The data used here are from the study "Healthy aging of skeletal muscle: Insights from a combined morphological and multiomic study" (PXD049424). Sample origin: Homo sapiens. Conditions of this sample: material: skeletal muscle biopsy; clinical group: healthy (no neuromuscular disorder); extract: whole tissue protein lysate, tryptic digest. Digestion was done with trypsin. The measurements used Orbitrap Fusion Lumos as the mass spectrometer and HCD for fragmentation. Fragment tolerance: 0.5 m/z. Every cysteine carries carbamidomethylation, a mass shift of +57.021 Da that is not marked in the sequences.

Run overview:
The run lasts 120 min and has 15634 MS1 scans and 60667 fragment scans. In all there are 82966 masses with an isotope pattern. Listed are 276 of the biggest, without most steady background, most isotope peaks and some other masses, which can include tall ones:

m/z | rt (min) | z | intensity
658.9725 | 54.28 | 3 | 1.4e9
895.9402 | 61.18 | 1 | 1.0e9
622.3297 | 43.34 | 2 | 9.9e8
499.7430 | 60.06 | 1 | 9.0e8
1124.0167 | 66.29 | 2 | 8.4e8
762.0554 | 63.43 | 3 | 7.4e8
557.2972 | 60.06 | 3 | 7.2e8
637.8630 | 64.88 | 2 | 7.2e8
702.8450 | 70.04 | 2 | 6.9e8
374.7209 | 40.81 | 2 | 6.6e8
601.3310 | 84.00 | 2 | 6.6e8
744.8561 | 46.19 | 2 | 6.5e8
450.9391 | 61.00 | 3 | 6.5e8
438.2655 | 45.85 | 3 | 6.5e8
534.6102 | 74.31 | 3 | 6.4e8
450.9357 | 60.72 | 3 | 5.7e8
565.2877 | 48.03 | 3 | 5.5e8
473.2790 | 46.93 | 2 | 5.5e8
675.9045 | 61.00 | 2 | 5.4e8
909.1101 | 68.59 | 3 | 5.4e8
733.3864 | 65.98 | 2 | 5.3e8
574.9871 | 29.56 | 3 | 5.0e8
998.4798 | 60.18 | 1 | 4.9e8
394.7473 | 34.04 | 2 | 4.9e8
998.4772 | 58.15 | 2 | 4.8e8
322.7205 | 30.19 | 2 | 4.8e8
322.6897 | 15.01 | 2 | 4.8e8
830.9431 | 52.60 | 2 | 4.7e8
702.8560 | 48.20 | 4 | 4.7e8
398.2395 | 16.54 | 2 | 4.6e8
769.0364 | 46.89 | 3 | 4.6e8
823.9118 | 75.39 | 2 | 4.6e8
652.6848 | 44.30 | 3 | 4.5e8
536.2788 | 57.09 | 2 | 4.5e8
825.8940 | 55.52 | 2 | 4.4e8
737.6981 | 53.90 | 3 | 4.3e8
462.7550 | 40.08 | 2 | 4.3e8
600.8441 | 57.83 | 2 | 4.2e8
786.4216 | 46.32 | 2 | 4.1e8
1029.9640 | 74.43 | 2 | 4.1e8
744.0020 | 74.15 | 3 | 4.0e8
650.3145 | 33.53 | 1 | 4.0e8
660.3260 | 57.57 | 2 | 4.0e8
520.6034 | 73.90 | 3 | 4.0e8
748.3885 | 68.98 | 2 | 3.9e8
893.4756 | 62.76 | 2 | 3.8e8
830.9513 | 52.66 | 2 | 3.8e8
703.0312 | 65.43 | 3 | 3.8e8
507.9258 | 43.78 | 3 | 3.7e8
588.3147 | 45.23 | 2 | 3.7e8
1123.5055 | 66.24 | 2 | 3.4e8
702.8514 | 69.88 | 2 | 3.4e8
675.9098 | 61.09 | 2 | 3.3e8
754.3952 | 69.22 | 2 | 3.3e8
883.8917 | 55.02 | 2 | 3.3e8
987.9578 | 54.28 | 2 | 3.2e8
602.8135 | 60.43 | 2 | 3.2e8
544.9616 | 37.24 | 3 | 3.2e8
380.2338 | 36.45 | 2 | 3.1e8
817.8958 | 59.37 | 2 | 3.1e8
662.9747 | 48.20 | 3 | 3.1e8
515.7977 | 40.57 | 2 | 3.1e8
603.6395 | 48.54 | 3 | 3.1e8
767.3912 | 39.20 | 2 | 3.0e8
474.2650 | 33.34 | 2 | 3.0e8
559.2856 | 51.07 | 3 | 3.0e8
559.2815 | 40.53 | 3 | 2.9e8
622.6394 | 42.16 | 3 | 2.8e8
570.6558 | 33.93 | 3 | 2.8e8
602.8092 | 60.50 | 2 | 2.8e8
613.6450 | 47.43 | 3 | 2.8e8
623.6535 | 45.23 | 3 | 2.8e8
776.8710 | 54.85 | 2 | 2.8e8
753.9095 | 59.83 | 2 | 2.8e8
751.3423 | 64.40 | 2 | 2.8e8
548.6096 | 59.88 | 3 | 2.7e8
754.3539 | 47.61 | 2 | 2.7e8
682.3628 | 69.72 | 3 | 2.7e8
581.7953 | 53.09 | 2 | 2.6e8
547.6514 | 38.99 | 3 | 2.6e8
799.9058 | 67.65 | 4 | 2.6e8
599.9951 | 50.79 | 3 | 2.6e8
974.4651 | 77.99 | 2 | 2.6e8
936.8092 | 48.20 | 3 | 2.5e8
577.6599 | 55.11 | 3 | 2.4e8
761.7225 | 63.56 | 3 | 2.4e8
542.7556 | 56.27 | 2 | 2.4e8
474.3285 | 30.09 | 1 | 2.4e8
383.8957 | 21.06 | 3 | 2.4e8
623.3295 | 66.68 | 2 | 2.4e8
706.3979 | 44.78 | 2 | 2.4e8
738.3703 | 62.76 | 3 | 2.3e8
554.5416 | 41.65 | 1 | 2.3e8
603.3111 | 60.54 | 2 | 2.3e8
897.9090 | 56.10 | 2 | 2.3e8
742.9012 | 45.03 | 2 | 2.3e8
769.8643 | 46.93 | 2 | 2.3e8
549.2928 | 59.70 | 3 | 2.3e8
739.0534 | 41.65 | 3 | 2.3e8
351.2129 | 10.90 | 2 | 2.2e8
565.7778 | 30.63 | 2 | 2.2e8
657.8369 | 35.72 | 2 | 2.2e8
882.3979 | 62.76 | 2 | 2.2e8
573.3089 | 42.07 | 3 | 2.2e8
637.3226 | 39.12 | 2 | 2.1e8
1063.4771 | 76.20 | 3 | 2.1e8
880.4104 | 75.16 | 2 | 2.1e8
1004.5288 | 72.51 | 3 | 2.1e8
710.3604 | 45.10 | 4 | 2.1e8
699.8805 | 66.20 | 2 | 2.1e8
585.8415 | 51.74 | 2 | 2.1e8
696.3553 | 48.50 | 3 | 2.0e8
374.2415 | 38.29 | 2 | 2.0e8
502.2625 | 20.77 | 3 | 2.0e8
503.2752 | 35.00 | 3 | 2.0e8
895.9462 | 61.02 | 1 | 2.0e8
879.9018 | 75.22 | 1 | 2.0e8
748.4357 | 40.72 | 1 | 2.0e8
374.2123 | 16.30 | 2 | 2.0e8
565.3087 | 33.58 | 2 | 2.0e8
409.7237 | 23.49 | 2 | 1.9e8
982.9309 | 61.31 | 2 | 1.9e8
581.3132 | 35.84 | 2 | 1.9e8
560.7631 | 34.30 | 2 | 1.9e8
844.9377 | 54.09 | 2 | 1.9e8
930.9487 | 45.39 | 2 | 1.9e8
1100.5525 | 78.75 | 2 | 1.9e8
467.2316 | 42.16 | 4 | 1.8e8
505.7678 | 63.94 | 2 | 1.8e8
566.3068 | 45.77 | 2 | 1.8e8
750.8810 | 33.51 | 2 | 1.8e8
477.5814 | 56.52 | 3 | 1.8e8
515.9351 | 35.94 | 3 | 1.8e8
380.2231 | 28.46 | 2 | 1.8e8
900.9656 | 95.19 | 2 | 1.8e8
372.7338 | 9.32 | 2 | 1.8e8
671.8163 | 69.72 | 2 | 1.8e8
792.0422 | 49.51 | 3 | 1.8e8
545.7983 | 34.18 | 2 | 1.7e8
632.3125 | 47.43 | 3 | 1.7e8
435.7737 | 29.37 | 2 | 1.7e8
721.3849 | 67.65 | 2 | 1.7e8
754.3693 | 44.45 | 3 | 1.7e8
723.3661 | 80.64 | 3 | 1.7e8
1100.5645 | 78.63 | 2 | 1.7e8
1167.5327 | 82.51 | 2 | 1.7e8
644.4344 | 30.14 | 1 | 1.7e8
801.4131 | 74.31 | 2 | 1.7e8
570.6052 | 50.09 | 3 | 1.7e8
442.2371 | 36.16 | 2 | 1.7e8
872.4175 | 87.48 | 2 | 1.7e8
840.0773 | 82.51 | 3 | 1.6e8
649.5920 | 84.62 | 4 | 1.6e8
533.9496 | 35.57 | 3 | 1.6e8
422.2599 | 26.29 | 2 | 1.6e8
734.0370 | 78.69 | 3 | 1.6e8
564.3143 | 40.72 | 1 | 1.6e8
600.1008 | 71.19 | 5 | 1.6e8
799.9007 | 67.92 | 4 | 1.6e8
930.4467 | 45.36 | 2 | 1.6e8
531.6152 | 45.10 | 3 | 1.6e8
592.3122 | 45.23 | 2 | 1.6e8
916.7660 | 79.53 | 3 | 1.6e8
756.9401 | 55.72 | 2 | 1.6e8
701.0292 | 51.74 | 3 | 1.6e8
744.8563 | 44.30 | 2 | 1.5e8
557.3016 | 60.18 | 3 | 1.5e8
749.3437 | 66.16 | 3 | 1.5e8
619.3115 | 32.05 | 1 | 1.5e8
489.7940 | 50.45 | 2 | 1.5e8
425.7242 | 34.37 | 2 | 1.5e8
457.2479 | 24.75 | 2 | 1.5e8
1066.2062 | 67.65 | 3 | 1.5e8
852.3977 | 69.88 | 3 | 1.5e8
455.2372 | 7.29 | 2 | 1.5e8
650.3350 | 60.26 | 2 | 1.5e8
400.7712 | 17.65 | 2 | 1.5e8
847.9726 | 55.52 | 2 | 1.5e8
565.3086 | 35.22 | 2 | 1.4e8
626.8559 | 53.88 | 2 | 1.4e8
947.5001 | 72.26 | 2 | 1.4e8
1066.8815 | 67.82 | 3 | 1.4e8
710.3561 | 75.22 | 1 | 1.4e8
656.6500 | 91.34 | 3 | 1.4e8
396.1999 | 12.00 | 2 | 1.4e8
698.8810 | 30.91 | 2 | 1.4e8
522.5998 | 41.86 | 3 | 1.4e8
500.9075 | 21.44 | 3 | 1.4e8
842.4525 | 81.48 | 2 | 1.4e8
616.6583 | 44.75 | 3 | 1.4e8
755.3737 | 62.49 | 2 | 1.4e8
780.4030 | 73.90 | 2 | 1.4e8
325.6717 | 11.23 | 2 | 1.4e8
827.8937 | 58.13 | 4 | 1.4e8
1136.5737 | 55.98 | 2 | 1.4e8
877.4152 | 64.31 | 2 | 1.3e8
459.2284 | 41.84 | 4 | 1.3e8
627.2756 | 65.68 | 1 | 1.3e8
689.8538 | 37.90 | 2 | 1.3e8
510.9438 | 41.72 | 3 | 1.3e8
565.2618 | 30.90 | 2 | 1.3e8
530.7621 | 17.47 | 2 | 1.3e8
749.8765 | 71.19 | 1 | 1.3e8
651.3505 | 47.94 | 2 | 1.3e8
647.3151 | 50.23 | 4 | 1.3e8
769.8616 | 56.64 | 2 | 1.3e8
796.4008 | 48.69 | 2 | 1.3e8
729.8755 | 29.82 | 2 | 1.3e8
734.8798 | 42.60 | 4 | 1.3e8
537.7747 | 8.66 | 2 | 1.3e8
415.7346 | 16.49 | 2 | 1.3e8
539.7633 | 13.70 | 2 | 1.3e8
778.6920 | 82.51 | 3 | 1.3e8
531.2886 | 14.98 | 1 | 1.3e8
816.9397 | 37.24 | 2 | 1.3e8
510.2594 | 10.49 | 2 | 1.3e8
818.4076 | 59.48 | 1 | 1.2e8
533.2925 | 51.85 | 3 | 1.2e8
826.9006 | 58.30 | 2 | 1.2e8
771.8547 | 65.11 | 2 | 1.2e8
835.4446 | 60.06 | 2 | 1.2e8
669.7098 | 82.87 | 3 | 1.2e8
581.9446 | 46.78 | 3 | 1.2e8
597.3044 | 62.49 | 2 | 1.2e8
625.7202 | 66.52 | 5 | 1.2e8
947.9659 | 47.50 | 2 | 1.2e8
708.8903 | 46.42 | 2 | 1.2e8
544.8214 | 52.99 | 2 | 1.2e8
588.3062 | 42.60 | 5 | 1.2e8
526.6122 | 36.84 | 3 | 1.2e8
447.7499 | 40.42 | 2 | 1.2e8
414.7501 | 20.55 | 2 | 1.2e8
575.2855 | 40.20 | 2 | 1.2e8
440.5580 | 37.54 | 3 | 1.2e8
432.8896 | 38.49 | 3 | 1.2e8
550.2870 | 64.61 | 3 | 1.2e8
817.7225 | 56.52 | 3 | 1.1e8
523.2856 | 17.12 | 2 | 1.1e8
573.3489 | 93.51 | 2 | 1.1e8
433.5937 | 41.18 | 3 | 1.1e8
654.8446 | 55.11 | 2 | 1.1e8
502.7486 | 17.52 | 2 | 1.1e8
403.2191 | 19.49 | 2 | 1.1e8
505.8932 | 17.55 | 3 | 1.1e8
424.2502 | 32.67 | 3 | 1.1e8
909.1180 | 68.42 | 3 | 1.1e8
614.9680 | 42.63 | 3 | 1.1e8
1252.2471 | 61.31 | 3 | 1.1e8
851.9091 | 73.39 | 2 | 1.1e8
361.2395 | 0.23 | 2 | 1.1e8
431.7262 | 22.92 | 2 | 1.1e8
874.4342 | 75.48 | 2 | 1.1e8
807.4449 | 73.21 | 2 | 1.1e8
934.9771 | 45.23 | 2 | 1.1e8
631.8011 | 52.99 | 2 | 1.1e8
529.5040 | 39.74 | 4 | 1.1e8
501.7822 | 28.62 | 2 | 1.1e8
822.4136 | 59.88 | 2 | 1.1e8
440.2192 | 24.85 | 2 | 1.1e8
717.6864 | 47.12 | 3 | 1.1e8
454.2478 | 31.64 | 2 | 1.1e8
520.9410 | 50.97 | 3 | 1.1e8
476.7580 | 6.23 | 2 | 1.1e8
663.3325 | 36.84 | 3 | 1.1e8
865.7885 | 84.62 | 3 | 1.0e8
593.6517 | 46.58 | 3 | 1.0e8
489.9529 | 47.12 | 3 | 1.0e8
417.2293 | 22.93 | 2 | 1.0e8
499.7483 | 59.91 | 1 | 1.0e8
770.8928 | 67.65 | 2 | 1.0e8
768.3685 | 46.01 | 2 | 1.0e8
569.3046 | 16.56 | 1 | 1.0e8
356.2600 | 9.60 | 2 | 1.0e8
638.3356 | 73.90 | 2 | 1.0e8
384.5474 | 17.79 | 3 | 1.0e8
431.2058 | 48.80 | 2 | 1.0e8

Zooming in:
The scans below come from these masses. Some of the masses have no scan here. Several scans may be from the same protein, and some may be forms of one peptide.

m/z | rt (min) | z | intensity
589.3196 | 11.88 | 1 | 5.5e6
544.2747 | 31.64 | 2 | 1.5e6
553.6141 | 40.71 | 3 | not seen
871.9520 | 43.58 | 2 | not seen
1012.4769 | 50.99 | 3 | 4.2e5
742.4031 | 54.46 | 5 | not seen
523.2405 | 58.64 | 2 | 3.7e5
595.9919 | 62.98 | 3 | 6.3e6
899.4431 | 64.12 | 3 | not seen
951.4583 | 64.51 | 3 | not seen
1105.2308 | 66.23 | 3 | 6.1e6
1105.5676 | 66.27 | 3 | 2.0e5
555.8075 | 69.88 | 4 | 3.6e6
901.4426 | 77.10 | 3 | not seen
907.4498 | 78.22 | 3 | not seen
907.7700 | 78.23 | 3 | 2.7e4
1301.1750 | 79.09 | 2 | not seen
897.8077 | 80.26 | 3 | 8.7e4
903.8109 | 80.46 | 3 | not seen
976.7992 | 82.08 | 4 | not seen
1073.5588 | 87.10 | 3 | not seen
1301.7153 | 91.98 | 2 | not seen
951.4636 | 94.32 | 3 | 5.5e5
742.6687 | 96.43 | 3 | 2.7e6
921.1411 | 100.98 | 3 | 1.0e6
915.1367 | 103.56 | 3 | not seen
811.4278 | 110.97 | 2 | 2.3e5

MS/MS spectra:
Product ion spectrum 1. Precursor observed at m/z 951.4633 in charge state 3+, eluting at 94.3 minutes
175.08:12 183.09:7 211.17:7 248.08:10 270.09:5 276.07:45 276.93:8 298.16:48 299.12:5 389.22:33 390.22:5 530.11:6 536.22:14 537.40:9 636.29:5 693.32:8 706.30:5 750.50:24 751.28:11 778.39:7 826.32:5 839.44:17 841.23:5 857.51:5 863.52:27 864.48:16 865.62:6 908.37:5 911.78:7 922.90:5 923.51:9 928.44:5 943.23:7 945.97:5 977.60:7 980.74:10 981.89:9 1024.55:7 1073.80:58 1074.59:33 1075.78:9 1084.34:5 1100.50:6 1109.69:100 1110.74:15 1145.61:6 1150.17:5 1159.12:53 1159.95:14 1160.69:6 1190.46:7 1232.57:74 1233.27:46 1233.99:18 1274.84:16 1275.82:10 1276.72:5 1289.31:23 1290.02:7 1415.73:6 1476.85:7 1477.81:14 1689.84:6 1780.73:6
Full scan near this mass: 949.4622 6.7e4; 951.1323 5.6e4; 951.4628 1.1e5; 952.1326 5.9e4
Interpreted peaks: -
Peptide candidates: unknown

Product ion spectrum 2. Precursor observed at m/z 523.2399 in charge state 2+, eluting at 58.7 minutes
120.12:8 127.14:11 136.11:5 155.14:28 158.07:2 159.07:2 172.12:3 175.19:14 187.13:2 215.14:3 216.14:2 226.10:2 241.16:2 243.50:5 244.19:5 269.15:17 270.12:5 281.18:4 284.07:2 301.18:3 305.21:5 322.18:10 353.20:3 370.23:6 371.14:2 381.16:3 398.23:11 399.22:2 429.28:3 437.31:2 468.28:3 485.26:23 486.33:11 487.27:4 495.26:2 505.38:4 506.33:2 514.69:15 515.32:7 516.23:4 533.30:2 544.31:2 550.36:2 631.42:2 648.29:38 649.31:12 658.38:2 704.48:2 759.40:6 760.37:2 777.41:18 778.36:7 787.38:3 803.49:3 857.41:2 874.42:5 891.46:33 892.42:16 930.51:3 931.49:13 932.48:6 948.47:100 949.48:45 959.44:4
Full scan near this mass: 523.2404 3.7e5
Interpreted peaks: 175.19 y1 +R, 322.18 y2 +F, 485.26 y3 +Y, 648.29 y4 +Y, 777.41 y5 +E, 891.46 y6 +N, 948.47 y7 +G, 155.14 b2 +PG, 269.15 b3 +N, 398.23 b4 +E, 158.07 y1-NH3, 305.21 y2-NH3, 468.28 y3-NH3, 631.42 y4-NH3, 759.40 y5-H2O, 874.42 y6-NH3, 930.51 y7-H2O, 931.49 y7-NH3, 381.16 b4-NH3, 544.31 b5-NH3, 127.14 a2, 241.16 a3, 370.23 a4, 533.30 a5, 120.12 Imm-F, 136.11 Imm-Y, 399.22 b4 M+1, 649.31 y4 M+1, 778.36 y5 M+1, 892.42 y6 M+1, 932.48 y7-NH3 M+1, 949.48 y7 M+1
Peptide candidates:
1) PGNEYYFR, 99%
Protein: Titin (TTN, Q8WZ42)

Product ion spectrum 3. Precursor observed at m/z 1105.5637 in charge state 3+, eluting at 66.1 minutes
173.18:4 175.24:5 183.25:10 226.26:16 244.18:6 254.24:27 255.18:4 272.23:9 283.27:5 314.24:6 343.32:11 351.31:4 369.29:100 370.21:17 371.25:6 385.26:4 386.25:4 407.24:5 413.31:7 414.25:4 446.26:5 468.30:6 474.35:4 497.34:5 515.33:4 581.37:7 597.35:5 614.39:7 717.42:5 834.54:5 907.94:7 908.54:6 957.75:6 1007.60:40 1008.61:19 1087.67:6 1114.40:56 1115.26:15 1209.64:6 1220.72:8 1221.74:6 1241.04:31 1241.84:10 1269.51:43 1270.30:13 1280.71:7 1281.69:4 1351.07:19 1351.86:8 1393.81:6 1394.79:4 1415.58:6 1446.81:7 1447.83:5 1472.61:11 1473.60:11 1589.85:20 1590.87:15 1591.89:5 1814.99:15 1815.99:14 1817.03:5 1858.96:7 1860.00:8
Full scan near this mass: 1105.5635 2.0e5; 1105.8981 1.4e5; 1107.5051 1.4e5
Interpreted peaks: -
Peptide candidates: no confident match

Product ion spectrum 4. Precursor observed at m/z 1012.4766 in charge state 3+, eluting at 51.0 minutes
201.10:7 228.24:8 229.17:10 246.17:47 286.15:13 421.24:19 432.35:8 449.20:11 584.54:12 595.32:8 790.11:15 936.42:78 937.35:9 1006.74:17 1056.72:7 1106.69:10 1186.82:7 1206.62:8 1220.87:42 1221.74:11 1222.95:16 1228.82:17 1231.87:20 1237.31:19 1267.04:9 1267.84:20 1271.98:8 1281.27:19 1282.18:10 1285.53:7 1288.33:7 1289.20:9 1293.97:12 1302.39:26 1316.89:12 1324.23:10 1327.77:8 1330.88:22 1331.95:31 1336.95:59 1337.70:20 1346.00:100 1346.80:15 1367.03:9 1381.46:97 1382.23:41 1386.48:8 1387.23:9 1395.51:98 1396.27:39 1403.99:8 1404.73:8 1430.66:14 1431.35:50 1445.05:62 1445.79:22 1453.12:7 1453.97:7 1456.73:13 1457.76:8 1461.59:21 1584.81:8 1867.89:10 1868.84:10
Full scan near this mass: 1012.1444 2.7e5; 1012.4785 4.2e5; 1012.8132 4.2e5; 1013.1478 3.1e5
Interpreted peaks: 246.17 y2 +VK, 432.35 y4 +SV, 595.32 y5 +Y, 584.54 y9++, 1186.82 y19++, 1403.99 y23++, 936.42 y23+++, 1461.59 y24++ +D, 286.15 b3 +IDG, 449.20 b4 +Y, 1327.77 b11, 1456.73 b12 +E, 1220.87 b20++, 1302.39 b21++ +Y, 1346.00 b22++ +S, 1395.51 b23++ +V, 1445.05 b24++ +V, 228.24 y2-H2O, 1228.82 y20-H2O++, 1386.48 b23-H2O++, 201.10 a2, 421.24 a4, 229.17 b2 or y2-NH3, 1006.74 precursor-H2O+++, 1457.76 b12 M+1
Peptide candidates:
1) IDGYITSYREEEQ[Deamidated]PADRWTEYSVVK, 55%
Protein: Titin (TTN, Q8WZ42), if the peptide is right

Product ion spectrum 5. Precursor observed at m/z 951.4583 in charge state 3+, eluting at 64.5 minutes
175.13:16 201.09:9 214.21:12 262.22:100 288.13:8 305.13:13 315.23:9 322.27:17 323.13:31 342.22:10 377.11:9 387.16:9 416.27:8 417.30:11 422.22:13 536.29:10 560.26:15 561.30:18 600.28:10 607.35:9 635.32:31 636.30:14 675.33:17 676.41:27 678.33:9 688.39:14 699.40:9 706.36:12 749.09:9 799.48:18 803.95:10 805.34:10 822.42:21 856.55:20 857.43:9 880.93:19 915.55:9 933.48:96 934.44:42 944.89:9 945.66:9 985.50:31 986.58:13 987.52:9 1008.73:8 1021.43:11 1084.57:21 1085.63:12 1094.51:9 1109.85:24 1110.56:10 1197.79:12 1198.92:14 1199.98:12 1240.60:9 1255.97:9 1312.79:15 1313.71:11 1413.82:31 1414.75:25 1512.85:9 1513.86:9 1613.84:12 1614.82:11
Interpreted peaks: 175.13 y1 +R, 322.27 y2 +F, 799.48 y6, 856.55 y7 +G, 985.50 y8 +E, 1084.57 y9 +V, 1197.79 y10 +L, 1312.79 y11 +D, 1413.82 y12 +T, 1512.85 y13 +V, 1613.84 y14 +T, 880.93 y15++ +F, 1109.85 y19++, 323.13 b3 +ANH, 422.22 b4 +V, 536.29 b5 +N, 635.32 b6 +V, 1021.43 b9 +PEC, 607.35 a6, 305.13 b3-H2O or y2-NH3, 945.66 precursor-H2O+++, 636.30 b6 M+1, 857.43 y7 M+1, 986.58 y8 M+1, 1085.63 y9 M+1, 1313.71 y11 M+1, 1414.75 y12 M+1, 1513.86 y13 M+1, 1614.82 y14 M+1
Peptide candidates:
1) ANHVNVPECAFTVTDLVEGGKYEFR, 99%
Protein: Titin (TTN, Q8WZ42)

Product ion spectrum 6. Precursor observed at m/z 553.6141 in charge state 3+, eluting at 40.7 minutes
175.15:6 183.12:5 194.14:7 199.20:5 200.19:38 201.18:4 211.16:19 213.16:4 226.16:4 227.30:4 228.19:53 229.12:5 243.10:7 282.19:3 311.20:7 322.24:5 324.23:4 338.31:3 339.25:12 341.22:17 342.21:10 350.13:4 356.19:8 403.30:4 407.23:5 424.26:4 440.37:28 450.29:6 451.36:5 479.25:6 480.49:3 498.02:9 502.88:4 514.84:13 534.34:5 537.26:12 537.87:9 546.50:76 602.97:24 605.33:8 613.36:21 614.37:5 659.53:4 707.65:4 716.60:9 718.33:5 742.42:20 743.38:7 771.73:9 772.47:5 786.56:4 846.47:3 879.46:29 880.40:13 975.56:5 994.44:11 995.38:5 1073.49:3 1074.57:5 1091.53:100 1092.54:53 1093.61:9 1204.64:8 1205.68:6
Interpreted peaks: 175.15 y1 +R, 322.24 y2 +F, 450.29 y3 +Q, 613.36 y4 +Y, 742.42 y5 +E, 879.46 y6 +H, 440.37 y6++, 994.44 y7 +D, 498.02 y7++, 1091.53 y8 +P, 546.50 y8++, 1204.64 y9 +L, 602.97 y9++, 659.53 y10++ +L, 716.60 y11++ +N, 228.19 b2 +VQ, 605.33 b10++, 1073.49 y8-H2O, 537.26 y8-H2O++, 211.16 b2-NH3, 200.19 a2, 514.84 b9-H2O++ or y12-H2O+++, 614.37 y4 M+1, 743.38 y5 M+1, 880.40 y6 M+1, 995.38 y7 M+1, 1092.54 y8 M+1, 1205.68 y9 M+1
Peptide candidates:
1) VQNLLPDHEYQFR, 99%
Protein: Titin (TTN, Q8WZ42)

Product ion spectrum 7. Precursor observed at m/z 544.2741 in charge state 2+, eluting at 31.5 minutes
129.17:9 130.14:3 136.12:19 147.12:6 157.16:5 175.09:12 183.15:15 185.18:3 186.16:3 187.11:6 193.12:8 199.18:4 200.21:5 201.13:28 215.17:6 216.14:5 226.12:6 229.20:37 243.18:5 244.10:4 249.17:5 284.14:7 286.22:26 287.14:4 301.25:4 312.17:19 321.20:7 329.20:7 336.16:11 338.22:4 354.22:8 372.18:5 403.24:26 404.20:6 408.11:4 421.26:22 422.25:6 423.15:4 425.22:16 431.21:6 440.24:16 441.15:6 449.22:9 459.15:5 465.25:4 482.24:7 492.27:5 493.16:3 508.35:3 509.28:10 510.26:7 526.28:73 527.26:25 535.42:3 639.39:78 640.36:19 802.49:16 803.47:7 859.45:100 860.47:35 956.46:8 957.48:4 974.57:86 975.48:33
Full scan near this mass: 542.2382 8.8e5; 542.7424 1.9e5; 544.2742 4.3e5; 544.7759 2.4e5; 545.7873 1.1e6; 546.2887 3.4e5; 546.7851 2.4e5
Interpreted peaks: 175.09 y1 +R, 338.22 y2 +Y, 425.22 y3 +S, 526.28 y4 +T, 639.39 y5 +I, 802.49 y6 +Y, 859.45 y7 +G, 974.57 y8 +D, 229.20 b2 +ID, 286.22 b3 +G, 449.22 b4 +Y, 157.16 y1-H2O, 321.20 y2-NH3, 508.35 y4-H2O, 509.28 y4-NH3, 956.46 y8-H2O, 431.21 b4-H2O, 201.13 a2, 421.26 a4 or y7-H2O++, 535.42 precursor-H2O++, 136.12 Imm-Y, 527.26 y4 M+1, 640.36 y5 M+1, 803.47 y6 M+1, 860.47 y7 M+1, 975.48 y8 M+1
Peptide candidates:
1) IDGYITSYR, 99%
Protein: Titin (TTN, Q8WZ42)

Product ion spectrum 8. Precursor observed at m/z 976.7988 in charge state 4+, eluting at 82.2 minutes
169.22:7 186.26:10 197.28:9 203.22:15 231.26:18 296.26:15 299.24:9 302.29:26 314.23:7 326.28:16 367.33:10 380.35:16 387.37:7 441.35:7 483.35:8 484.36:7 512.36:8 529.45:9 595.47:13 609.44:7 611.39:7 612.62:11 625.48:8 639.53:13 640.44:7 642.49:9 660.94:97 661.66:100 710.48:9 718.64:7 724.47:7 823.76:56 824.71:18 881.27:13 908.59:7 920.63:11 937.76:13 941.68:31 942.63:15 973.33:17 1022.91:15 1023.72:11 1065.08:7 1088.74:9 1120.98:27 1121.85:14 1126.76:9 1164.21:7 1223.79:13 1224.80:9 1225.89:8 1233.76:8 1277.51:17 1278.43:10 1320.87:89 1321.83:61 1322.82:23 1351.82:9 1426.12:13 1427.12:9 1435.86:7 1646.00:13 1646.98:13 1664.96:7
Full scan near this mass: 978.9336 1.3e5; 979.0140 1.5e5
Interpreted peaks: 941.68 y8, 1126.76 y10 +GK, 1223.79 y11 +P, 612.62 y11++, 1320.87 y12 +P, 660.94 y12++, 1435.86 y13 +D, 718.64 y13++, 1646.00 y15 +PI, 823.76 y15++, 881.27 y16++ +D, 937.76 y17++ +L, 973.33 y18++ +A, 1022.91 y19++ +V, 1120.98 y21++ +PV, 1277.51 y24++ +PSE, 1426.12 y27++ +PSL, 1065.08 y31+++, 1088.74 y32+++ +A, 1164.21 y34+++ +NL, 231.26 b2 +VM, 302.29 b3 +A, 529.45 b5 +IN, 642.49 b6 +L, 1351.82 b14, 1664.96 b17 +PSE, 512.36 b5-NH3, 625.48 b6-NH3, 908.59 b10-H2O, 203.22 a2, 387.37 a4, 942.63 y8 M+1, 1224.80 y11 M+1, 1321.83 y12 M+1
Peptide candidates:
1) VMAINLAGVGKPSLPSEPVVALDPIDPPGKPEVINITR, 99%
Protein: Titin (TTN, Q8WZ42)

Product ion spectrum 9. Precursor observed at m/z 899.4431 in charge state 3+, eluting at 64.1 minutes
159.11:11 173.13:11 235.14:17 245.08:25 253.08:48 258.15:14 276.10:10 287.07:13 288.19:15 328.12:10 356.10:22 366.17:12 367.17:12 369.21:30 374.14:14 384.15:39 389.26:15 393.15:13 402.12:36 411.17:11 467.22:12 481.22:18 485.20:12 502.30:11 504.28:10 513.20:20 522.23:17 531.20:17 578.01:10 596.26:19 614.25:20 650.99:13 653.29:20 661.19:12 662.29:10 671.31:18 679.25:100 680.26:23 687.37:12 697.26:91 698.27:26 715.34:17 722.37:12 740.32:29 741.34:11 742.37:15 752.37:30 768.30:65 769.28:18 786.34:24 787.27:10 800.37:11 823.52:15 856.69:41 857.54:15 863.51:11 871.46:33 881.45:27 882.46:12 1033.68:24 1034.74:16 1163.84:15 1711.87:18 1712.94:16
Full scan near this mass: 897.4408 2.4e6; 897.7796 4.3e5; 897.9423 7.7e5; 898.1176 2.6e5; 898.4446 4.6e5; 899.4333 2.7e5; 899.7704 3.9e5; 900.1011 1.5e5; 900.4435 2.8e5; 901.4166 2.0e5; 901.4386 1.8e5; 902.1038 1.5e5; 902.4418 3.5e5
Interpreted peaks: 276.10 y2 +EK, 389.26 y3 +L, 502.30 y4 +L, 722.37 y6 +GY, 823.52 y7 +T, 1033.68 y9 +PI, 1711.87 y17, 856.69 y17++, 614.25 y18+++ +K, 253.08 b2 +DH, 384.15 b3 +M, 485.20 b4 +T, 671.31 b6 +VS, 258.15 y2-H2O, 235.14 b2-H2O, 366.17 b3-H2O, 467.22 b4-H2O, 356.10 a3, 159.11 Imm-W, 1034.74 y9 M+1, 1712.94 y17 M+1
Peptide candidates:
1) DHMTVSWKPPADDGGS[Dehydrated]PITGYLLEK, 35%
2) DHMTVSWKPPADD[Dehydrated]GGSPITGYLLEK, 25%
3) DHMTVSWKPPAD[Dehydrated]DGGSPITGYLLEK, 25%
Too few site-determining ions to place the modification firmly.
Protein: Titin (TTN, Q8WZ42)

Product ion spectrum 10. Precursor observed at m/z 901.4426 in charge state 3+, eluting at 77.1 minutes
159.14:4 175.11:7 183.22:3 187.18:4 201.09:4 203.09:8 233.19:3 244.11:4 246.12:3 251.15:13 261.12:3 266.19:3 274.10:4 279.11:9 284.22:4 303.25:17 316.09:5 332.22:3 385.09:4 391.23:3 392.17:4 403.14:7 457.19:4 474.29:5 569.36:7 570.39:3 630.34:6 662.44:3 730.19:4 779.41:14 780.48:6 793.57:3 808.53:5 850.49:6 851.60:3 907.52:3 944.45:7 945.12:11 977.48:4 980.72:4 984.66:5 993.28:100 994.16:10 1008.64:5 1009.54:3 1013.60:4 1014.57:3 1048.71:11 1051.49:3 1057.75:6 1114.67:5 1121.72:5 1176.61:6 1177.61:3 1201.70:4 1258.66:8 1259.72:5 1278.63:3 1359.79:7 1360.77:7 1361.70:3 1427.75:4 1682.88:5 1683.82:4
Interpreted peaks: 303.25 y2 +KR, 630.34 y5 +IVD, 793.57 y6 +Y, 907.52 y7 +N, 1008.64 y8 +T, 1121.72 y9 +I, 944.45 y17++, 993.28 y18++ +P, 1057.75 y19++ +E, 203.09 b2 +AM, 316.09 b3 +L, 403.14 b4 +S, 1048.71 y19-H2O++, 385.09 b4-H2O, 159.14 Imm-W, 1009.54 y8 M+1
Peptide candidates:
1) AMLSWEPPLED[Dehydrated]GGSEITNYIVDKR, 40%
2) AMLSWEPPLEDGGS[Dehydrated]EITNYIVDKR, 20%
3) AMLSWEPPLEDGGSE[Dehydrated]ITNYIVDKR, 15%
4) AMLSWEPPLE[Dehydrated]DGGSEITNYIVDKR, 10%
Too few site-determining ions to place the modification firmly.
Protein: Titin (TTN, Q8WZ42)

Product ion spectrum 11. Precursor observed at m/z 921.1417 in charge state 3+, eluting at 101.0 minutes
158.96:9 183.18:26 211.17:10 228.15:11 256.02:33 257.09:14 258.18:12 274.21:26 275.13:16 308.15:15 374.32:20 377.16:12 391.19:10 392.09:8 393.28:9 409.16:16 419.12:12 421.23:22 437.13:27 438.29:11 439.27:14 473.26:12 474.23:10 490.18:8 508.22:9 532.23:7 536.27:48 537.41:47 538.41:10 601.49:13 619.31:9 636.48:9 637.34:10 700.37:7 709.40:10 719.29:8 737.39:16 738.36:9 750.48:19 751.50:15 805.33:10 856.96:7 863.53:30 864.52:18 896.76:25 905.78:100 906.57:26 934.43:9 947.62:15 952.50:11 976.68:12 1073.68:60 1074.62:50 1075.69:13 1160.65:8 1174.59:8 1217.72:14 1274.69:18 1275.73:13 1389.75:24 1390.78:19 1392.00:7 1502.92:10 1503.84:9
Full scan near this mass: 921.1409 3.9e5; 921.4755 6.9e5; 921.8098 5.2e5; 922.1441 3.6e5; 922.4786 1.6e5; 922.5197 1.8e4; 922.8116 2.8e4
Interpreted peaks: 374.32 y3 +VQK, 473.26 y4 +V, 636.48 y5 +Y, 750.48 y6 +N, 863.53 y7 +I, 976.68 y8 +I, 1073.68 y9 +P, 1160.65 y10 +S, 1217.72 y11 +G, 1274.69 y12 +G, 1389.75 y13 +D, 1502.92 y14 +I, 856.96 y16++ +PI, 905.78 y17++ +P, 274.21 b3 +DSA, 437.13 b4 +Y, 536.27 b5 +V, 637.34 b6 +T, 952.50 b8 +WE, 256.02 b3-H2O, 419.12 b4-H2O, 619.31 b6-H2O, 805.33 b7-H2O, 934.43 b8-H2O, 409.16 a4, 508.22 a5, 438.29 b4 M+1, 864.52 y7 M+1, 1074.62 y9 M+1, 1275.73 y12 M+1, 1390.78 y13 M+1, 1503.84 y14 M+1
Peptide candidates:
1) DSAYVTWEPPIIDGGSPIINYVVQK, 99%
Protein: Titin (TTN, Q8WZ42)

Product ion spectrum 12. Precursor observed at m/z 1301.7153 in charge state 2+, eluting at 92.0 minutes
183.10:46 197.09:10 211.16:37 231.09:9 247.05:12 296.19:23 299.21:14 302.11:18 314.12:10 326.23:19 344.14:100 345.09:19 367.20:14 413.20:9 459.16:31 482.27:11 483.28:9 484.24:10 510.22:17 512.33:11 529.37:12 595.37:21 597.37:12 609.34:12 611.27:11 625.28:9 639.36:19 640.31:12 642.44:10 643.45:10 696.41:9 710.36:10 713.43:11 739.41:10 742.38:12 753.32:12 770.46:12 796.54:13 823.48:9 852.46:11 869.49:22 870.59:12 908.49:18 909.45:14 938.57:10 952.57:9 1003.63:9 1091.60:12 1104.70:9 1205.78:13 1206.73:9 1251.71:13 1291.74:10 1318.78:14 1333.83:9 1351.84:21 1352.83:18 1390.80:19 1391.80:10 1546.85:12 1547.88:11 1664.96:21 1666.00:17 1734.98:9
Relative to scan 8, this peptide measures about 1301.75 Da lighter. Recurring here: scan 8's b2, b3, b5, b6, b14 and b17. Shifted by that mass: that scan's y15 to 344.14 (y3 here).
Interpreted peaks: 247.05 y2 +ID, 344.14 y3 +P, 459.16 y4 +D, 742.38 y7 +VAL, 938.57 y9 +PV, 1251.71 y12 +PSE, 231.09 b2 +VM, 302.11 b3 +A, 529.37 b5 +IN, 642.44 b6 +L, 713.43 b7 +A, 770.46 b8 +G, 869.49 b9 +V, 1351.84 b14, 1664.96 b17 +PSE, 326.23 y3-H2O, 823.48 y8-H2O, 512.33 b5-NH3, 696.41 b7-NH3, 753.32 b8-NH3, 852.46 b9-NH3, 908.49 b10-H2O, 1333.83 b14-H2O, 625.28 y6-H2O or b6-NH3, 870.59 b9 M+1, 1352.83 b14 M+1, 1666.00 b17 M+1
Peptide candidates:
1) VMAINLAGVGKPSLPSEPVVALDPID, 99%
Protein: Titin (TTN, Q8WZ42)

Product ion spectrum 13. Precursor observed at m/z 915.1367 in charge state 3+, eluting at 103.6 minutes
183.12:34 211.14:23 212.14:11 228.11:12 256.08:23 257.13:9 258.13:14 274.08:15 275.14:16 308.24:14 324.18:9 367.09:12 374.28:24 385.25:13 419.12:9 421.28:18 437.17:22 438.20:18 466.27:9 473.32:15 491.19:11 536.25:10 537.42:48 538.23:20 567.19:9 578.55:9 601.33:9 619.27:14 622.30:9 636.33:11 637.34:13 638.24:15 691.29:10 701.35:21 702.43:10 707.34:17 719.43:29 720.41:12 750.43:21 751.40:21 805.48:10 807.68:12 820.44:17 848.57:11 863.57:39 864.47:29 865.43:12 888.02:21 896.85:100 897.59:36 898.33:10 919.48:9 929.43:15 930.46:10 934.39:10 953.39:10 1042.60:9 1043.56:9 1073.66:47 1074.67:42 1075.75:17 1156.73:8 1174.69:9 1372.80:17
Interpreted peaks: 275.14 y2 +QK, 374.28 y3 +V, 473.32 y4 +V, 636.33 y5 +Y, 750.43 y6 +N, 863.57 y7 +I, 1073.66 y9 +PI, 537.42 y9++, 896.85 y17++, 274.08 b3 +DSA, 437.17 b4 +Y, 536.25 b5 +V, 637.34 b6 +T, 1372.80 b12, 258.13 y2-NH3, 256.08 b3-H2O, 419.12 b4-H2O, 934.39 b8-H2O, 619.27 b6-H2O or y5-NH3
Peptide candidates:
1) DSAYVTWEPPIID[Dehydrated]GGSPIINYVVQK, 45%
2) DSAYVTWEPPIIDGGS[Dehydrated]PIINYVVQK, 15%
3) DSAYVT[Dehydrated]WEPPIIDGGSPIINYVVQK, 15%
4) DSAYVTWE[Dehydrated]PPIIDGGSPIINYVVQK, 5%
Too few site-determining ions to place the modification firmly.
Protein: Titin (TTN, Q8WZ42), if the peptide is right

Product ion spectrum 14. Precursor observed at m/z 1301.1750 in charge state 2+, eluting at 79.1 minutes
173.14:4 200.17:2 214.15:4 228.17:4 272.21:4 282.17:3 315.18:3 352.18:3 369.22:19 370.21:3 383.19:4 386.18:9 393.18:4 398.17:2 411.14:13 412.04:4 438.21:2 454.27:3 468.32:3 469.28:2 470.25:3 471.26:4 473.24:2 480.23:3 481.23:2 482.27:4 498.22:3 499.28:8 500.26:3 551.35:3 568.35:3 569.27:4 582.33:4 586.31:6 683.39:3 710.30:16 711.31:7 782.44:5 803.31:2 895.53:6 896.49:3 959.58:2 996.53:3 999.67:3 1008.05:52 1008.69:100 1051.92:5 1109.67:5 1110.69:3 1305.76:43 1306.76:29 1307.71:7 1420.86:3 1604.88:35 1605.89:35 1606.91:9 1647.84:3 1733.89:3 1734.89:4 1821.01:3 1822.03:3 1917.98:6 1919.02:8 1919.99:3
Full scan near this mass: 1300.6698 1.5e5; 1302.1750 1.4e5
Interpreted peaks: 468.32 y4, 582.33 y5 +N, 782.44 y7 +AE, 895.53 y8 +L, 1008.69 y9 +I, 1109.67 y10 +T, 1305.76 y12 +PV, 1420.86 y13 +D, 1604.88 y15 +PS, 1733.89 y16 +E, 1821.01 y17 +S, 1917.98 y18 +P, 959.58 y18++, 1008.05 y19++ +P, 173.14 b2 +TA, 386.18 b4 +VN, 499.28 b5 +I, 586.31 b6 +S, 683.39 b7 +P, 996.53 b10 +PSE, 352.18 y3-NH3, 482.27 b5-NH3, 568.35 b6-H2O, 569.27 b6-NH3, 471.26 a5, 369.22 y3 or b4-NH3, 500.26 b5 M+1, 896.49 y8 M+1, 1110.69 y10 M+1, 1306.76 y12 M+1, 1605.89 y15 M+1, 1734.89 y16 M+1, 1822.03 y17 M+1, 1919.02 y18 M+1
Peptide candidates:
1) TAVNISPPSEPSDPVTILAENVPPR picked at isotope +1, 85%
Protein: Titin (TTN, Q8WZ42)

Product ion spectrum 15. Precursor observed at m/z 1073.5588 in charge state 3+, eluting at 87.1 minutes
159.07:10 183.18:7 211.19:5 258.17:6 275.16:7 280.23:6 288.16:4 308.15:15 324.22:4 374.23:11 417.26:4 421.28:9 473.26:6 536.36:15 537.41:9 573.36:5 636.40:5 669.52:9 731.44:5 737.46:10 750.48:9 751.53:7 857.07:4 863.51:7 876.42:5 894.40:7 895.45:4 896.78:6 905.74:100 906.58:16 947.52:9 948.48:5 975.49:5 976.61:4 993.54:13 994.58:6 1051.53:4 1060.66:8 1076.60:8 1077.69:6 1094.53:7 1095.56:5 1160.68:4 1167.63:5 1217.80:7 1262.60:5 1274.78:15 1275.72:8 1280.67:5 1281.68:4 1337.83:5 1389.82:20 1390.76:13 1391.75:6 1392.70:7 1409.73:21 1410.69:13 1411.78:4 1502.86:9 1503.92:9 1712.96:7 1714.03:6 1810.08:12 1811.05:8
Against scan 11, this peptide measures about 457.25 Da heavier. Recurring here: that scan's y7, y10, y11, y12, y13, y14, y16++ and y17++. Shifted by that mass: that scan's b3 to 731.44 (b7 here), b4 to 894.40 (b8 here), b5 to 993.54 (b9 here), b6 to 1094.53 (b10 here), b8 to 1409.73 (b12 here).
Interpreted peaks: 275.16 y2 +QK, 374.23 y3 +V, 473.26 y4 +V, 636.40 y5 +Y, 750.48 y6 +N, 863.51 y7 +I, 1160.68 y10 +SPI, 1217.80 y11 +G, 1274.78 y12 +G, 1389.82 y13 +D, 1502.86 y14 +I, 1712.96 y16 +PI, 857.07 y16++, 1810.08 y17 +P, 905.74 y17++, 573.36 b5, 731.44 b7 +SA, 894.40 b8 +Y, 993.54 b9 +V, 1094.53 b10 +T, 1280.67 b11 +W, 1409.73 b12 +E, 258.17 y2-NH3, 876.42 b8-H2O, 975.49 b9-H2O, 1076.60 b10-H2O, 1262.60 b11-H2O, 1392.70 b12-NH3, 159.07 Imm-W, 895.45 b8 M+1, 994.58 b9 M+1, 1077.69 b10-H2O M+1, 1095.56 b10 M+1, 1275.72 y12 M+1, 1281.68 b11 M+1, 1390.76 y13 M+1, 1410.69 b12 M+1, 1503.92 y14 M+1, 1714.03 y16 M+1, 1811.05 y17 M+1
Peptide candidates:
1) EISKDSAYVTWEPPIIDGGSPIINYVVQK, 99%
Protein: Titin (TTN, Q8WZ42)

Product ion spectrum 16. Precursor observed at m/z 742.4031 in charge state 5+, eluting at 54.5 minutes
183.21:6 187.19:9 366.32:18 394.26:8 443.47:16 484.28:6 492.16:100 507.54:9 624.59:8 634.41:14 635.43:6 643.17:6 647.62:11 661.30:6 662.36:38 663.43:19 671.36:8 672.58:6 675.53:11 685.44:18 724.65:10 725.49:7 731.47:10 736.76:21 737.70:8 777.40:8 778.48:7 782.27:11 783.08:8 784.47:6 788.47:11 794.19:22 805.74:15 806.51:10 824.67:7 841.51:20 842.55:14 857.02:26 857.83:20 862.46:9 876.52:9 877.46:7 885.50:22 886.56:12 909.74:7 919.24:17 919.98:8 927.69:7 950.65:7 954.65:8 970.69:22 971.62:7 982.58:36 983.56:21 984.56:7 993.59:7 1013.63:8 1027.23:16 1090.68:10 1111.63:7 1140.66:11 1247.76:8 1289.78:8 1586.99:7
Interpreted peaks: 634.41 y5, 731.47 y6 +P, 366.32 y6++, 788.47 y7 +G, 885.50 y8 +P, 443.47 y8++, 982.58 y9 +P, 492.16 y9++, 1111.63 y10 +E, 661.30 y12++ +PI, 824.67 y23+++, 857.02 y24+++ +P, 919.24 y26+++ +GE, 1013.63 y29+++ +IGI, 671.36 b6, 784.47 b7 +I, 841.51 b8 +G, 954.65 b9 +I, 1140.66 b11 +GE, 662.36 b13++ +PS, 993.59 b10-H2O, 635.43 y5 M+1, 886.56 y8 M+1, 983.56 y9 M+1
Peptide candidates:
1) VKAENEIGIGEPSLPSRPVVAKDPIEPPGPPTNFR, 90%
Protein: Titin (TTN, Q8WZ42)

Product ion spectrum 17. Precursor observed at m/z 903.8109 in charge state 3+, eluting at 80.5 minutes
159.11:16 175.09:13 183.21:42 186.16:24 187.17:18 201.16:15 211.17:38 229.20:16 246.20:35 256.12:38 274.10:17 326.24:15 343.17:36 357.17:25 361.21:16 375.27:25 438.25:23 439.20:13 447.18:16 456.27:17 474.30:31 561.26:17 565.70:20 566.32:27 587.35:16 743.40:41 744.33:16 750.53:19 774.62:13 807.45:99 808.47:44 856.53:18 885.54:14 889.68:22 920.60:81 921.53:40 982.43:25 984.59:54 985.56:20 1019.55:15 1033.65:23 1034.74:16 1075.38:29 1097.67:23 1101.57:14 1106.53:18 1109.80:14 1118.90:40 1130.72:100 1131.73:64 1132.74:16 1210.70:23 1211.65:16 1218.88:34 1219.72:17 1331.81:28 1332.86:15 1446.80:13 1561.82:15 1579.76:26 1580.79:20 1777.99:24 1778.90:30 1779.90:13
Interpreted peaks: 246.20 y2 +VK, 375.27 y3 +E, 587.35 y5 +LV, 750.53 y6 +Y, 807.45 y7 +G, 920.60 y8 +I, 1033.65 y9 +I, 1130.72 y10 +P, 1331.81 y13 +GGS, 1446.80 y14 +D, 1777.99 y17 +PAY, 889.68 y17++, 982.43 y19++ +GK, 1075.38 y20++ +W, 1218.88 y23++ +SLS, 175.09 b2 +SS, 274.10 b3 +V, 361.21 b4 +S, 561.26 b6 +LS, 1579.76 b16, 229.20 y2-NH3, 357.17 y3-H2O, 256.12 b3-H2O, 343.17 b4-H2O, 456.27 b5-H2O or y4-H2O, 474.30 y4 or b5, 1109.80 b22-H2O++ or y21-H2O++, 1118.90 y21++ or b22++, 159.11 Imm-W, 808.47 y7 M+1, 921.53 y8 M+1, 1034.74 y9 M+1, 1131.73 y10 M+1, 1332.86 y13 M+1, 1580.79 b16 M+1, 1778.90 y17 M+1
Peptide candidates:
1) SSVSLSWGKPAYDGGSPIIGYLVEVK, 99%
Protein: Titin (TTN, Q8WZ42)

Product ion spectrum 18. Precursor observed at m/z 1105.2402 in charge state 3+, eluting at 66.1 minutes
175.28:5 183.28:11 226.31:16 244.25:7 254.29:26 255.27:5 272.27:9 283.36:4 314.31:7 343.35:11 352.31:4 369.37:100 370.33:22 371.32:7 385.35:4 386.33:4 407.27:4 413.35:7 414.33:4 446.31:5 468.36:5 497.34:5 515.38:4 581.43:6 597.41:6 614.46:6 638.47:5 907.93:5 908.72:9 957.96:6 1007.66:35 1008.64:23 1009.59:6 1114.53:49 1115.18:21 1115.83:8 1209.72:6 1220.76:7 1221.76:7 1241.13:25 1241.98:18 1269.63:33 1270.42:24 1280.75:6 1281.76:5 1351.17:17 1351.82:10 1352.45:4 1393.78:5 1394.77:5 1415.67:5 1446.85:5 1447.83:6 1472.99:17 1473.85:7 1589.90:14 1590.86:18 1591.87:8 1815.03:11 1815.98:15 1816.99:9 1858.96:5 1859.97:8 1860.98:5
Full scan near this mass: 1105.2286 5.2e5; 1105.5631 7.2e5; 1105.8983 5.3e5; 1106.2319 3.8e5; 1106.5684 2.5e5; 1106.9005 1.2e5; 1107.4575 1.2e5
Interpreted peaks: 175.28 y1 +R, 369.37 y3 +PP, 581.43 y5 +PD, 1007.66 y9, 1209.72 y11 +SD, 1280.75 y12 +A, 1393.78 y13 +L, 1589.90 y15 +PV, 1815.03 y17 +PK, 907.93 y17++, 1114.53 y21++, 1241.13 y24++ +PGV, 1269.63 y25++ +G, 1351.17 y26++ +Y, 614.46 b6, 352.31 y3-NH3, 183.28 b2-H2O, 468.36 b5-NH3, 597.41 b6-NH3, 244.25 a3, 343.35 a4, 254.29 b3-H2O or y2-H2O, 272.27 y2 or b3, 370.33 y3 M+1, 1008.64 y9 M+1, 1281.76 y12 M+1, 1394.77 y13 M+1
Peptide candidates:
1) VTAVNEYGPGVPTDVPKPVLASDPLSEPDPPR, 99%
Protein: Titin (TTN, Q8WZ42)

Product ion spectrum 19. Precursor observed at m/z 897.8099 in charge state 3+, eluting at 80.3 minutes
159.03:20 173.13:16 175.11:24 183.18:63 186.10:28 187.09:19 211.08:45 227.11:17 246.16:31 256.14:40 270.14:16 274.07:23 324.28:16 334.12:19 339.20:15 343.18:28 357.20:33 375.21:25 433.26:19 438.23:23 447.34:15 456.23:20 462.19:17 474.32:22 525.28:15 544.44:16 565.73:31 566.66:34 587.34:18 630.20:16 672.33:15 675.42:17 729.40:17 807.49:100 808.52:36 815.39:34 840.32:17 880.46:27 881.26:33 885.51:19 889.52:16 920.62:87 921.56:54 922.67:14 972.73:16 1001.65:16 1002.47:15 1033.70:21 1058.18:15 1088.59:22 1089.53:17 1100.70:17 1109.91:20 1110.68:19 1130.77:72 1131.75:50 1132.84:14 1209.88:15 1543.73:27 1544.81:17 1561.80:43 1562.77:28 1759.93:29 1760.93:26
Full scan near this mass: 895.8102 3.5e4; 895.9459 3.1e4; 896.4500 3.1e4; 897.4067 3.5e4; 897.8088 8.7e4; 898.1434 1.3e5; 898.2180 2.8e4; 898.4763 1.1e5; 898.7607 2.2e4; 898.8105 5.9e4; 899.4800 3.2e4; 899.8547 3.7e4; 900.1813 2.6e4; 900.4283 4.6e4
Interpreted peaks: 375.21 y3 +EVK, 587.34 y5 +LV, 807.49 y7 +GY, 920.62 y8 +I, 1033.70 y9 +I, 1130.77 y10 +P, 565.73 y10++, 1759.93 y17, 880.46 y17++, 630.20 y18+++ +K, 1209.88 y23++, 175.11 b2 +SS, 274.07 b3 +V, 1561.80 b16, 357.20 y3-H2O, 256.14 b3-H2O, 343.18 b4-H2O, 1543.73 b16-H2O, 246.16 y2 or a3, 456.23 b5-H2O or y4-H2O, 474.32 y4 or b5, 1109.91 y21++ or b22++, 159.03 Imm-W, 808.52 y7 M+1, 921.56 y8 M+1, 1131.75 y10 M+1, 1544.81 b16-H2O M+1, 1562.77 b16 M+1, 1760.93 y17 M+1
Peptide candidates:
1) SSVSLSWGKPAYD[Dehydrated]GGSPIIGYLVEVK, 35%
2) SSVS[Dehydrated]LSWGKPAYDGGSPIIGYLVEVK, 35%
3) SSVSLSWGKPAYDGGS[Dehydrated]PIIGYLVEVK, 15%
Too few site-determining ions to place the modification firmly.
Protein: Titin (TTN, Q8WZ42)

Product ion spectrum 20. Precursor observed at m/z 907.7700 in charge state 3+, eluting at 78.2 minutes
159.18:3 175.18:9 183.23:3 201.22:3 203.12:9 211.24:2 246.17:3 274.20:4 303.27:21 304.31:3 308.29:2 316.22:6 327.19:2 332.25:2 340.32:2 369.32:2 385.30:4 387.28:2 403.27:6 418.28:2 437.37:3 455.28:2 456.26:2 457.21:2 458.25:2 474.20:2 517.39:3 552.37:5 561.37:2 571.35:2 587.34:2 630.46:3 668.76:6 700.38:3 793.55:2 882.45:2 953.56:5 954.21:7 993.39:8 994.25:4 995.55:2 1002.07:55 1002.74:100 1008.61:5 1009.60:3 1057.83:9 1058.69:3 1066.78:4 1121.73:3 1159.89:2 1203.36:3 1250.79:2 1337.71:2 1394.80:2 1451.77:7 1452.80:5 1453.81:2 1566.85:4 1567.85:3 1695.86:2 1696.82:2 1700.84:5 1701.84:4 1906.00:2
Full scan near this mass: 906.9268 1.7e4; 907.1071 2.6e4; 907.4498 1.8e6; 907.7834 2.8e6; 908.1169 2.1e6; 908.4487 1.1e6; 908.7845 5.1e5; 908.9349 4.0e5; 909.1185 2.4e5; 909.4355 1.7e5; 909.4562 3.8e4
Interpreted peaks: 175.18 y1 +R, 303.27 y2 +K, 418.28 y3 +D, 517.39 y4 +V, 630.46 y5 +I, 793.55 y6 +Y, 1008.61 y8 +TN, 1121.73 y9 +I, 1250.79 y10 +E, 1337.71 y11 +S, 1394.80 y12 +G, 1451.77 y13 +G, 1566.85 y14 +D, 1695.86 y15 +E, 1906.00 y17 +PL, 953.56 y17++, 1002.07 y18++ +P, 1066.78 y19++ +E, 1203.36 y21++ +SW, 203.12 b2 +AM, 316.22 b3 +L, 403.27 b4 +S, 1057.83 y19-H2O++, 385.30 b4-H2O, 571.35 b5-H2O, 700.38 b6-H2O, 993.39 y18-H2O++ or y18-NH3++, 159.18 Imm-W, 1009.60 y8 M+1, 1452.80 y13 M+1, 1567.85 y14 M+1, 1696.82 y15 M+1
Peptide candidates:
1) AMLSWEPPLEDGGSEITNYIVDKR picked at isotope +1, 55%
Protein: Titin (TTN, Q8WZ42), if the peptide is right

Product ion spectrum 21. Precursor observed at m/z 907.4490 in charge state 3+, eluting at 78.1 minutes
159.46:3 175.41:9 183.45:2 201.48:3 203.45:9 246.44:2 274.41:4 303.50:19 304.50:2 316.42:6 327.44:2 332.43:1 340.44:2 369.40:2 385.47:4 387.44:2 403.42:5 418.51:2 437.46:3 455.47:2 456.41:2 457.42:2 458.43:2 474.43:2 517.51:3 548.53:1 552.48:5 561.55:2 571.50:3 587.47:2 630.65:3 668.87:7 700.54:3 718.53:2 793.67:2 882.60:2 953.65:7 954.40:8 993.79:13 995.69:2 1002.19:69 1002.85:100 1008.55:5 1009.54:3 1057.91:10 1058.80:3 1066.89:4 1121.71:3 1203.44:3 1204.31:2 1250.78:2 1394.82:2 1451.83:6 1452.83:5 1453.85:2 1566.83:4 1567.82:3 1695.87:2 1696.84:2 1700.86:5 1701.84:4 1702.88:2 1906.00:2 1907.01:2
Interpreted peaks: 175.41 y1 +R, 303.50 y2 +K, 418.51 y3 +D, 517.51 y4 +V, 630.65 y5 +I, 1121.71 y9, 1451.83 y13, 1566.83 y14 +D, 953.65 y17++ +PLE, 1002.19 y18++ +P, 1066.89 y19++ +E, 1203.44 y21++ +SW, 203.45 b2 +AM, 316.42 b3 +L, 403.42 b4 +S, 718.53 b6 +WE, 1057.91 y19-H2O++, 385.47 b4-H2O, 571.50 b5-H2O, 700.54 b6-H2O, 159.46 Imm-W, 1567.82 y14 M+1
Peptide candidates:
1) AMLSWEPPLEDGGSEITNYIVDKR, 99%
Protein: Titin (TTN, Q8WZ42)

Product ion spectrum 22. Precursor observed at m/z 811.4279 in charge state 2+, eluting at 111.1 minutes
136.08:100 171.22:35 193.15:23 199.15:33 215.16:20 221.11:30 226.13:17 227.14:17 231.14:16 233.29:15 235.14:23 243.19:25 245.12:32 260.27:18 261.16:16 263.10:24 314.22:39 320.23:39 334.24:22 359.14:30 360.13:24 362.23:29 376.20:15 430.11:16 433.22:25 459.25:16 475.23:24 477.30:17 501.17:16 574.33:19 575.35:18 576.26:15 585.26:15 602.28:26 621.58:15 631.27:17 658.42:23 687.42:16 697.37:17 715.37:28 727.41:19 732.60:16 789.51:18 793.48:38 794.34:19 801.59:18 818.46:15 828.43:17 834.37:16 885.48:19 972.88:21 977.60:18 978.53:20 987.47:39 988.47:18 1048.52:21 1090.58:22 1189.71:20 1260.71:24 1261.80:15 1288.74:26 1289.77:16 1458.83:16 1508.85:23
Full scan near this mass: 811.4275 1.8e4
Interpreted peaks: 501.17 y4, 602.28 y5 +T, 715.37 y6 +L, 977.60 y8 +DF, 1508.85 y13, 227.14 b2 +II, 243.19 y2-H2O, 585.26 y5-NH3, 697.37 y6-H2O, 1458.83 b13-NH3, 199.15 a2, 136.08 Imm-Y
Peptide candidates:
1) IIGYVVDFLTE[Dehydrated]ENK, 25%
2) IIGYVVDFLTEE[Dehydrated]NK, 25%
3) IIGYVVDFLT[Dehydrated]EENK, 10%
Too few site-determining ions to place the modification firmly.
Protein: Titin (TTN, Q8WZ42), if the peptide is right

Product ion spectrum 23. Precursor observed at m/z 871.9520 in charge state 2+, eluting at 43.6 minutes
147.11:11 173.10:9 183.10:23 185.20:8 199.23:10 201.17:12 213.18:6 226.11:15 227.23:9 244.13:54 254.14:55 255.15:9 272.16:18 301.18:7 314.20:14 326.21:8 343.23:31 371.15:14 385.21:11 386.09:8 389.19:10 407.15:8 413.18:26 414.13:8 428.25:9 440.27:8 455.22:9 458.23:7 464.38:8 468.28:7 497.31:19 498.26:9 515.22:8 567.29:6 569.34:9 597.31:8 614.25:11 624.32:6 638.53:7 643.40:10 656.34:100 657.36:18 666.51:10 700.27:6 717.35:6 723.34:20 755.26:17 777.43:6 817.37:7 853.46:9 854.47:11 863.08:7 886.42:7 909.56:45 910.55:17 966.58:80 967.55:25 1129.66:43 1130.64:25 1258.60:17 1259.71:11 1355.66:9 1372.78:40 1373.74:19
Interpreted peaks: 147.11 y1 +K, 343.23 y3 +VP, 458.23 y4 +D, 656.34 y6 +PT, 755.26 y7 +V, 909.56 y9 +PG, 455.22 y9++, 966.58 y10 +G, 1129.66 y11 +Y, 1258.60 y12 +E, 1372.78 y13 +N, 201.17 b2 +VT, 272.16 b3 +A, 371.15 b4 +V, 614.25 b6 +NE, 777.43 b7 +Y, 226.11 y2-H2O, 326.21 y3-NH3, 440.27 y4-H2O, 638.53 y6-H2O, 1355.66 y13-NH3, 183.10 b2-H2O, 254.14 b3-H2O, 468.28 b5-NH3, 597.31 b6-NH3, 817.37 b8-NH3, 173.10 a2, 244.13 y2 or a3, 863.08 precursor-H2O++, 657.36 y6 M+1, 910.55 y9 M+1, 967.55 y10 M+1, 1130.64 y11 M+1, 1259.71 y12 M+1, 1373.74 y13 M+1
Peptide candidates:
1) VTAVNEYGPGVPTDVPK, 99%
Protein: Titin (TTN, Q8WZ42)

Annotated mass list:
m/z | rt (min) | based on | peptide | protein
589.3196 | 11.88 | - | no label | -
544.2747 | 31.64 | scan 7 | IDGYITSYR | TTN
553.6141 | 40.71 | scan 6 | VQNLLPDHEYQFR | TTN
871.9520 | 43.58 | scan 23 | VTAVNEYGPGVPTDVPK | TTN
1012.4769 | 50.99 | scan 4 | IDGYITSYREEEQ[Deamidated]PADRWTEYSVVK (uncertain) | TTN, if the peptide is right
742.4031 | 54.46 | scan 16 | VKAENEIGIGEPSLPSRPVVAKDPIEPPGPPTNFR | TTN
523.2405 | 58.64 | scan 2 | PGNEYYFR | TTN
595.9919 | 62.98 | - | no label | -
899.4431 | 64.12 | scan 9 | DHMTVSWKPPADDGGS[Dehydrated]PITGYLLEK (site uncertain) | TTN
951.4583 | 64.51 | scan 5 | ANHVNVPECAFTVTDLVEGGKYEFR | TTN
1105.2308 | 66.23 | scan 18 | VTAVNEYGPGVPTDVPKPVLASDPLSEPDPPR | TTN
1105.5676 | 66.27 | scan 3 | no label | -
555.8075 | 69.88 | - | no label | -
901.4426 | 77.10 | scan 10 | AMLSWEPPLED[Dehydrated]GGSEITNYIVDKR (site uncertain) | TTN
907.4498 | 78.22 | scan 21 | AMLSWEPPLEDGGSEITNYIVDKR | TTN
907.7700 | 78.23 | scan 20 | AMLSWEPPLEDGGSEITNYIVDKR picked at isotope +1 (uncertain) | TTN, if the peptide is right
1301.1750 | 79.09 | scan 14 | TAVNISPPSEPSDPVTILAENVPPR picked at isotope +1 | TTN
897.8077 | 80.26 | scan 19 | SSVSLSWGKPAYD[Dehydrated]GGSPIIGYLVEVK (site uncertain) | TTN
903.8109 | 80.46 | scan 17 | SSVSLSWGKPAYDGGSPIIGYLVEVK | TTN
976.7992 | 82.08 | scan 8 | VMAINLAGVGKPSLPSEPVVALDPIDPPGKPEVINITR | TTN
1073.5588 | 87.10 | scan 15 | EISKDSAYVTWEPPIIDGGSPIINYVVQK | TTN
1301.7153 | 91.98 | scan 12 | VMAINLAGVGKPSLPSEPVVALDPID | TTN
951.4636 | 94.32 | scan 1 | no label | -
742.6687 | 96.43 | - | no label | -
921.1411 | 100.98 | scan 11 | DSAYVTWEPPIIDGGSPIINYVVQK | TTN
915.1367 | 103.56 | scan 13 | DSAYVTWEPPIID[Dehydrated]GGSPIINYVVQK (only a guess) | TTN, if the peptide is right
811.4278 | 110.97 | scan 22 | IIGYVVDFLTE[Dehydrated]ENK (only a guess) | TTN, if the peptide is right

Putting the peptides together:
- Scans 2, 5, 6, 7, 8, 9, 10, 11, 12, 14, 15, 16, 17, 18, 19, 21 and 23: 15 peptides of Titin (TTN, Q8WZ42). These scans cover residues 19384-19431, 19691-19730, 19757-19765, 20197-20221, 20332-20355, 20429-20453, 20530-20555, 20724-20752, 21177-21214 and 21250-21274 of its 34350 residues. Scans 4, 13, 20 and 22 may belong here too.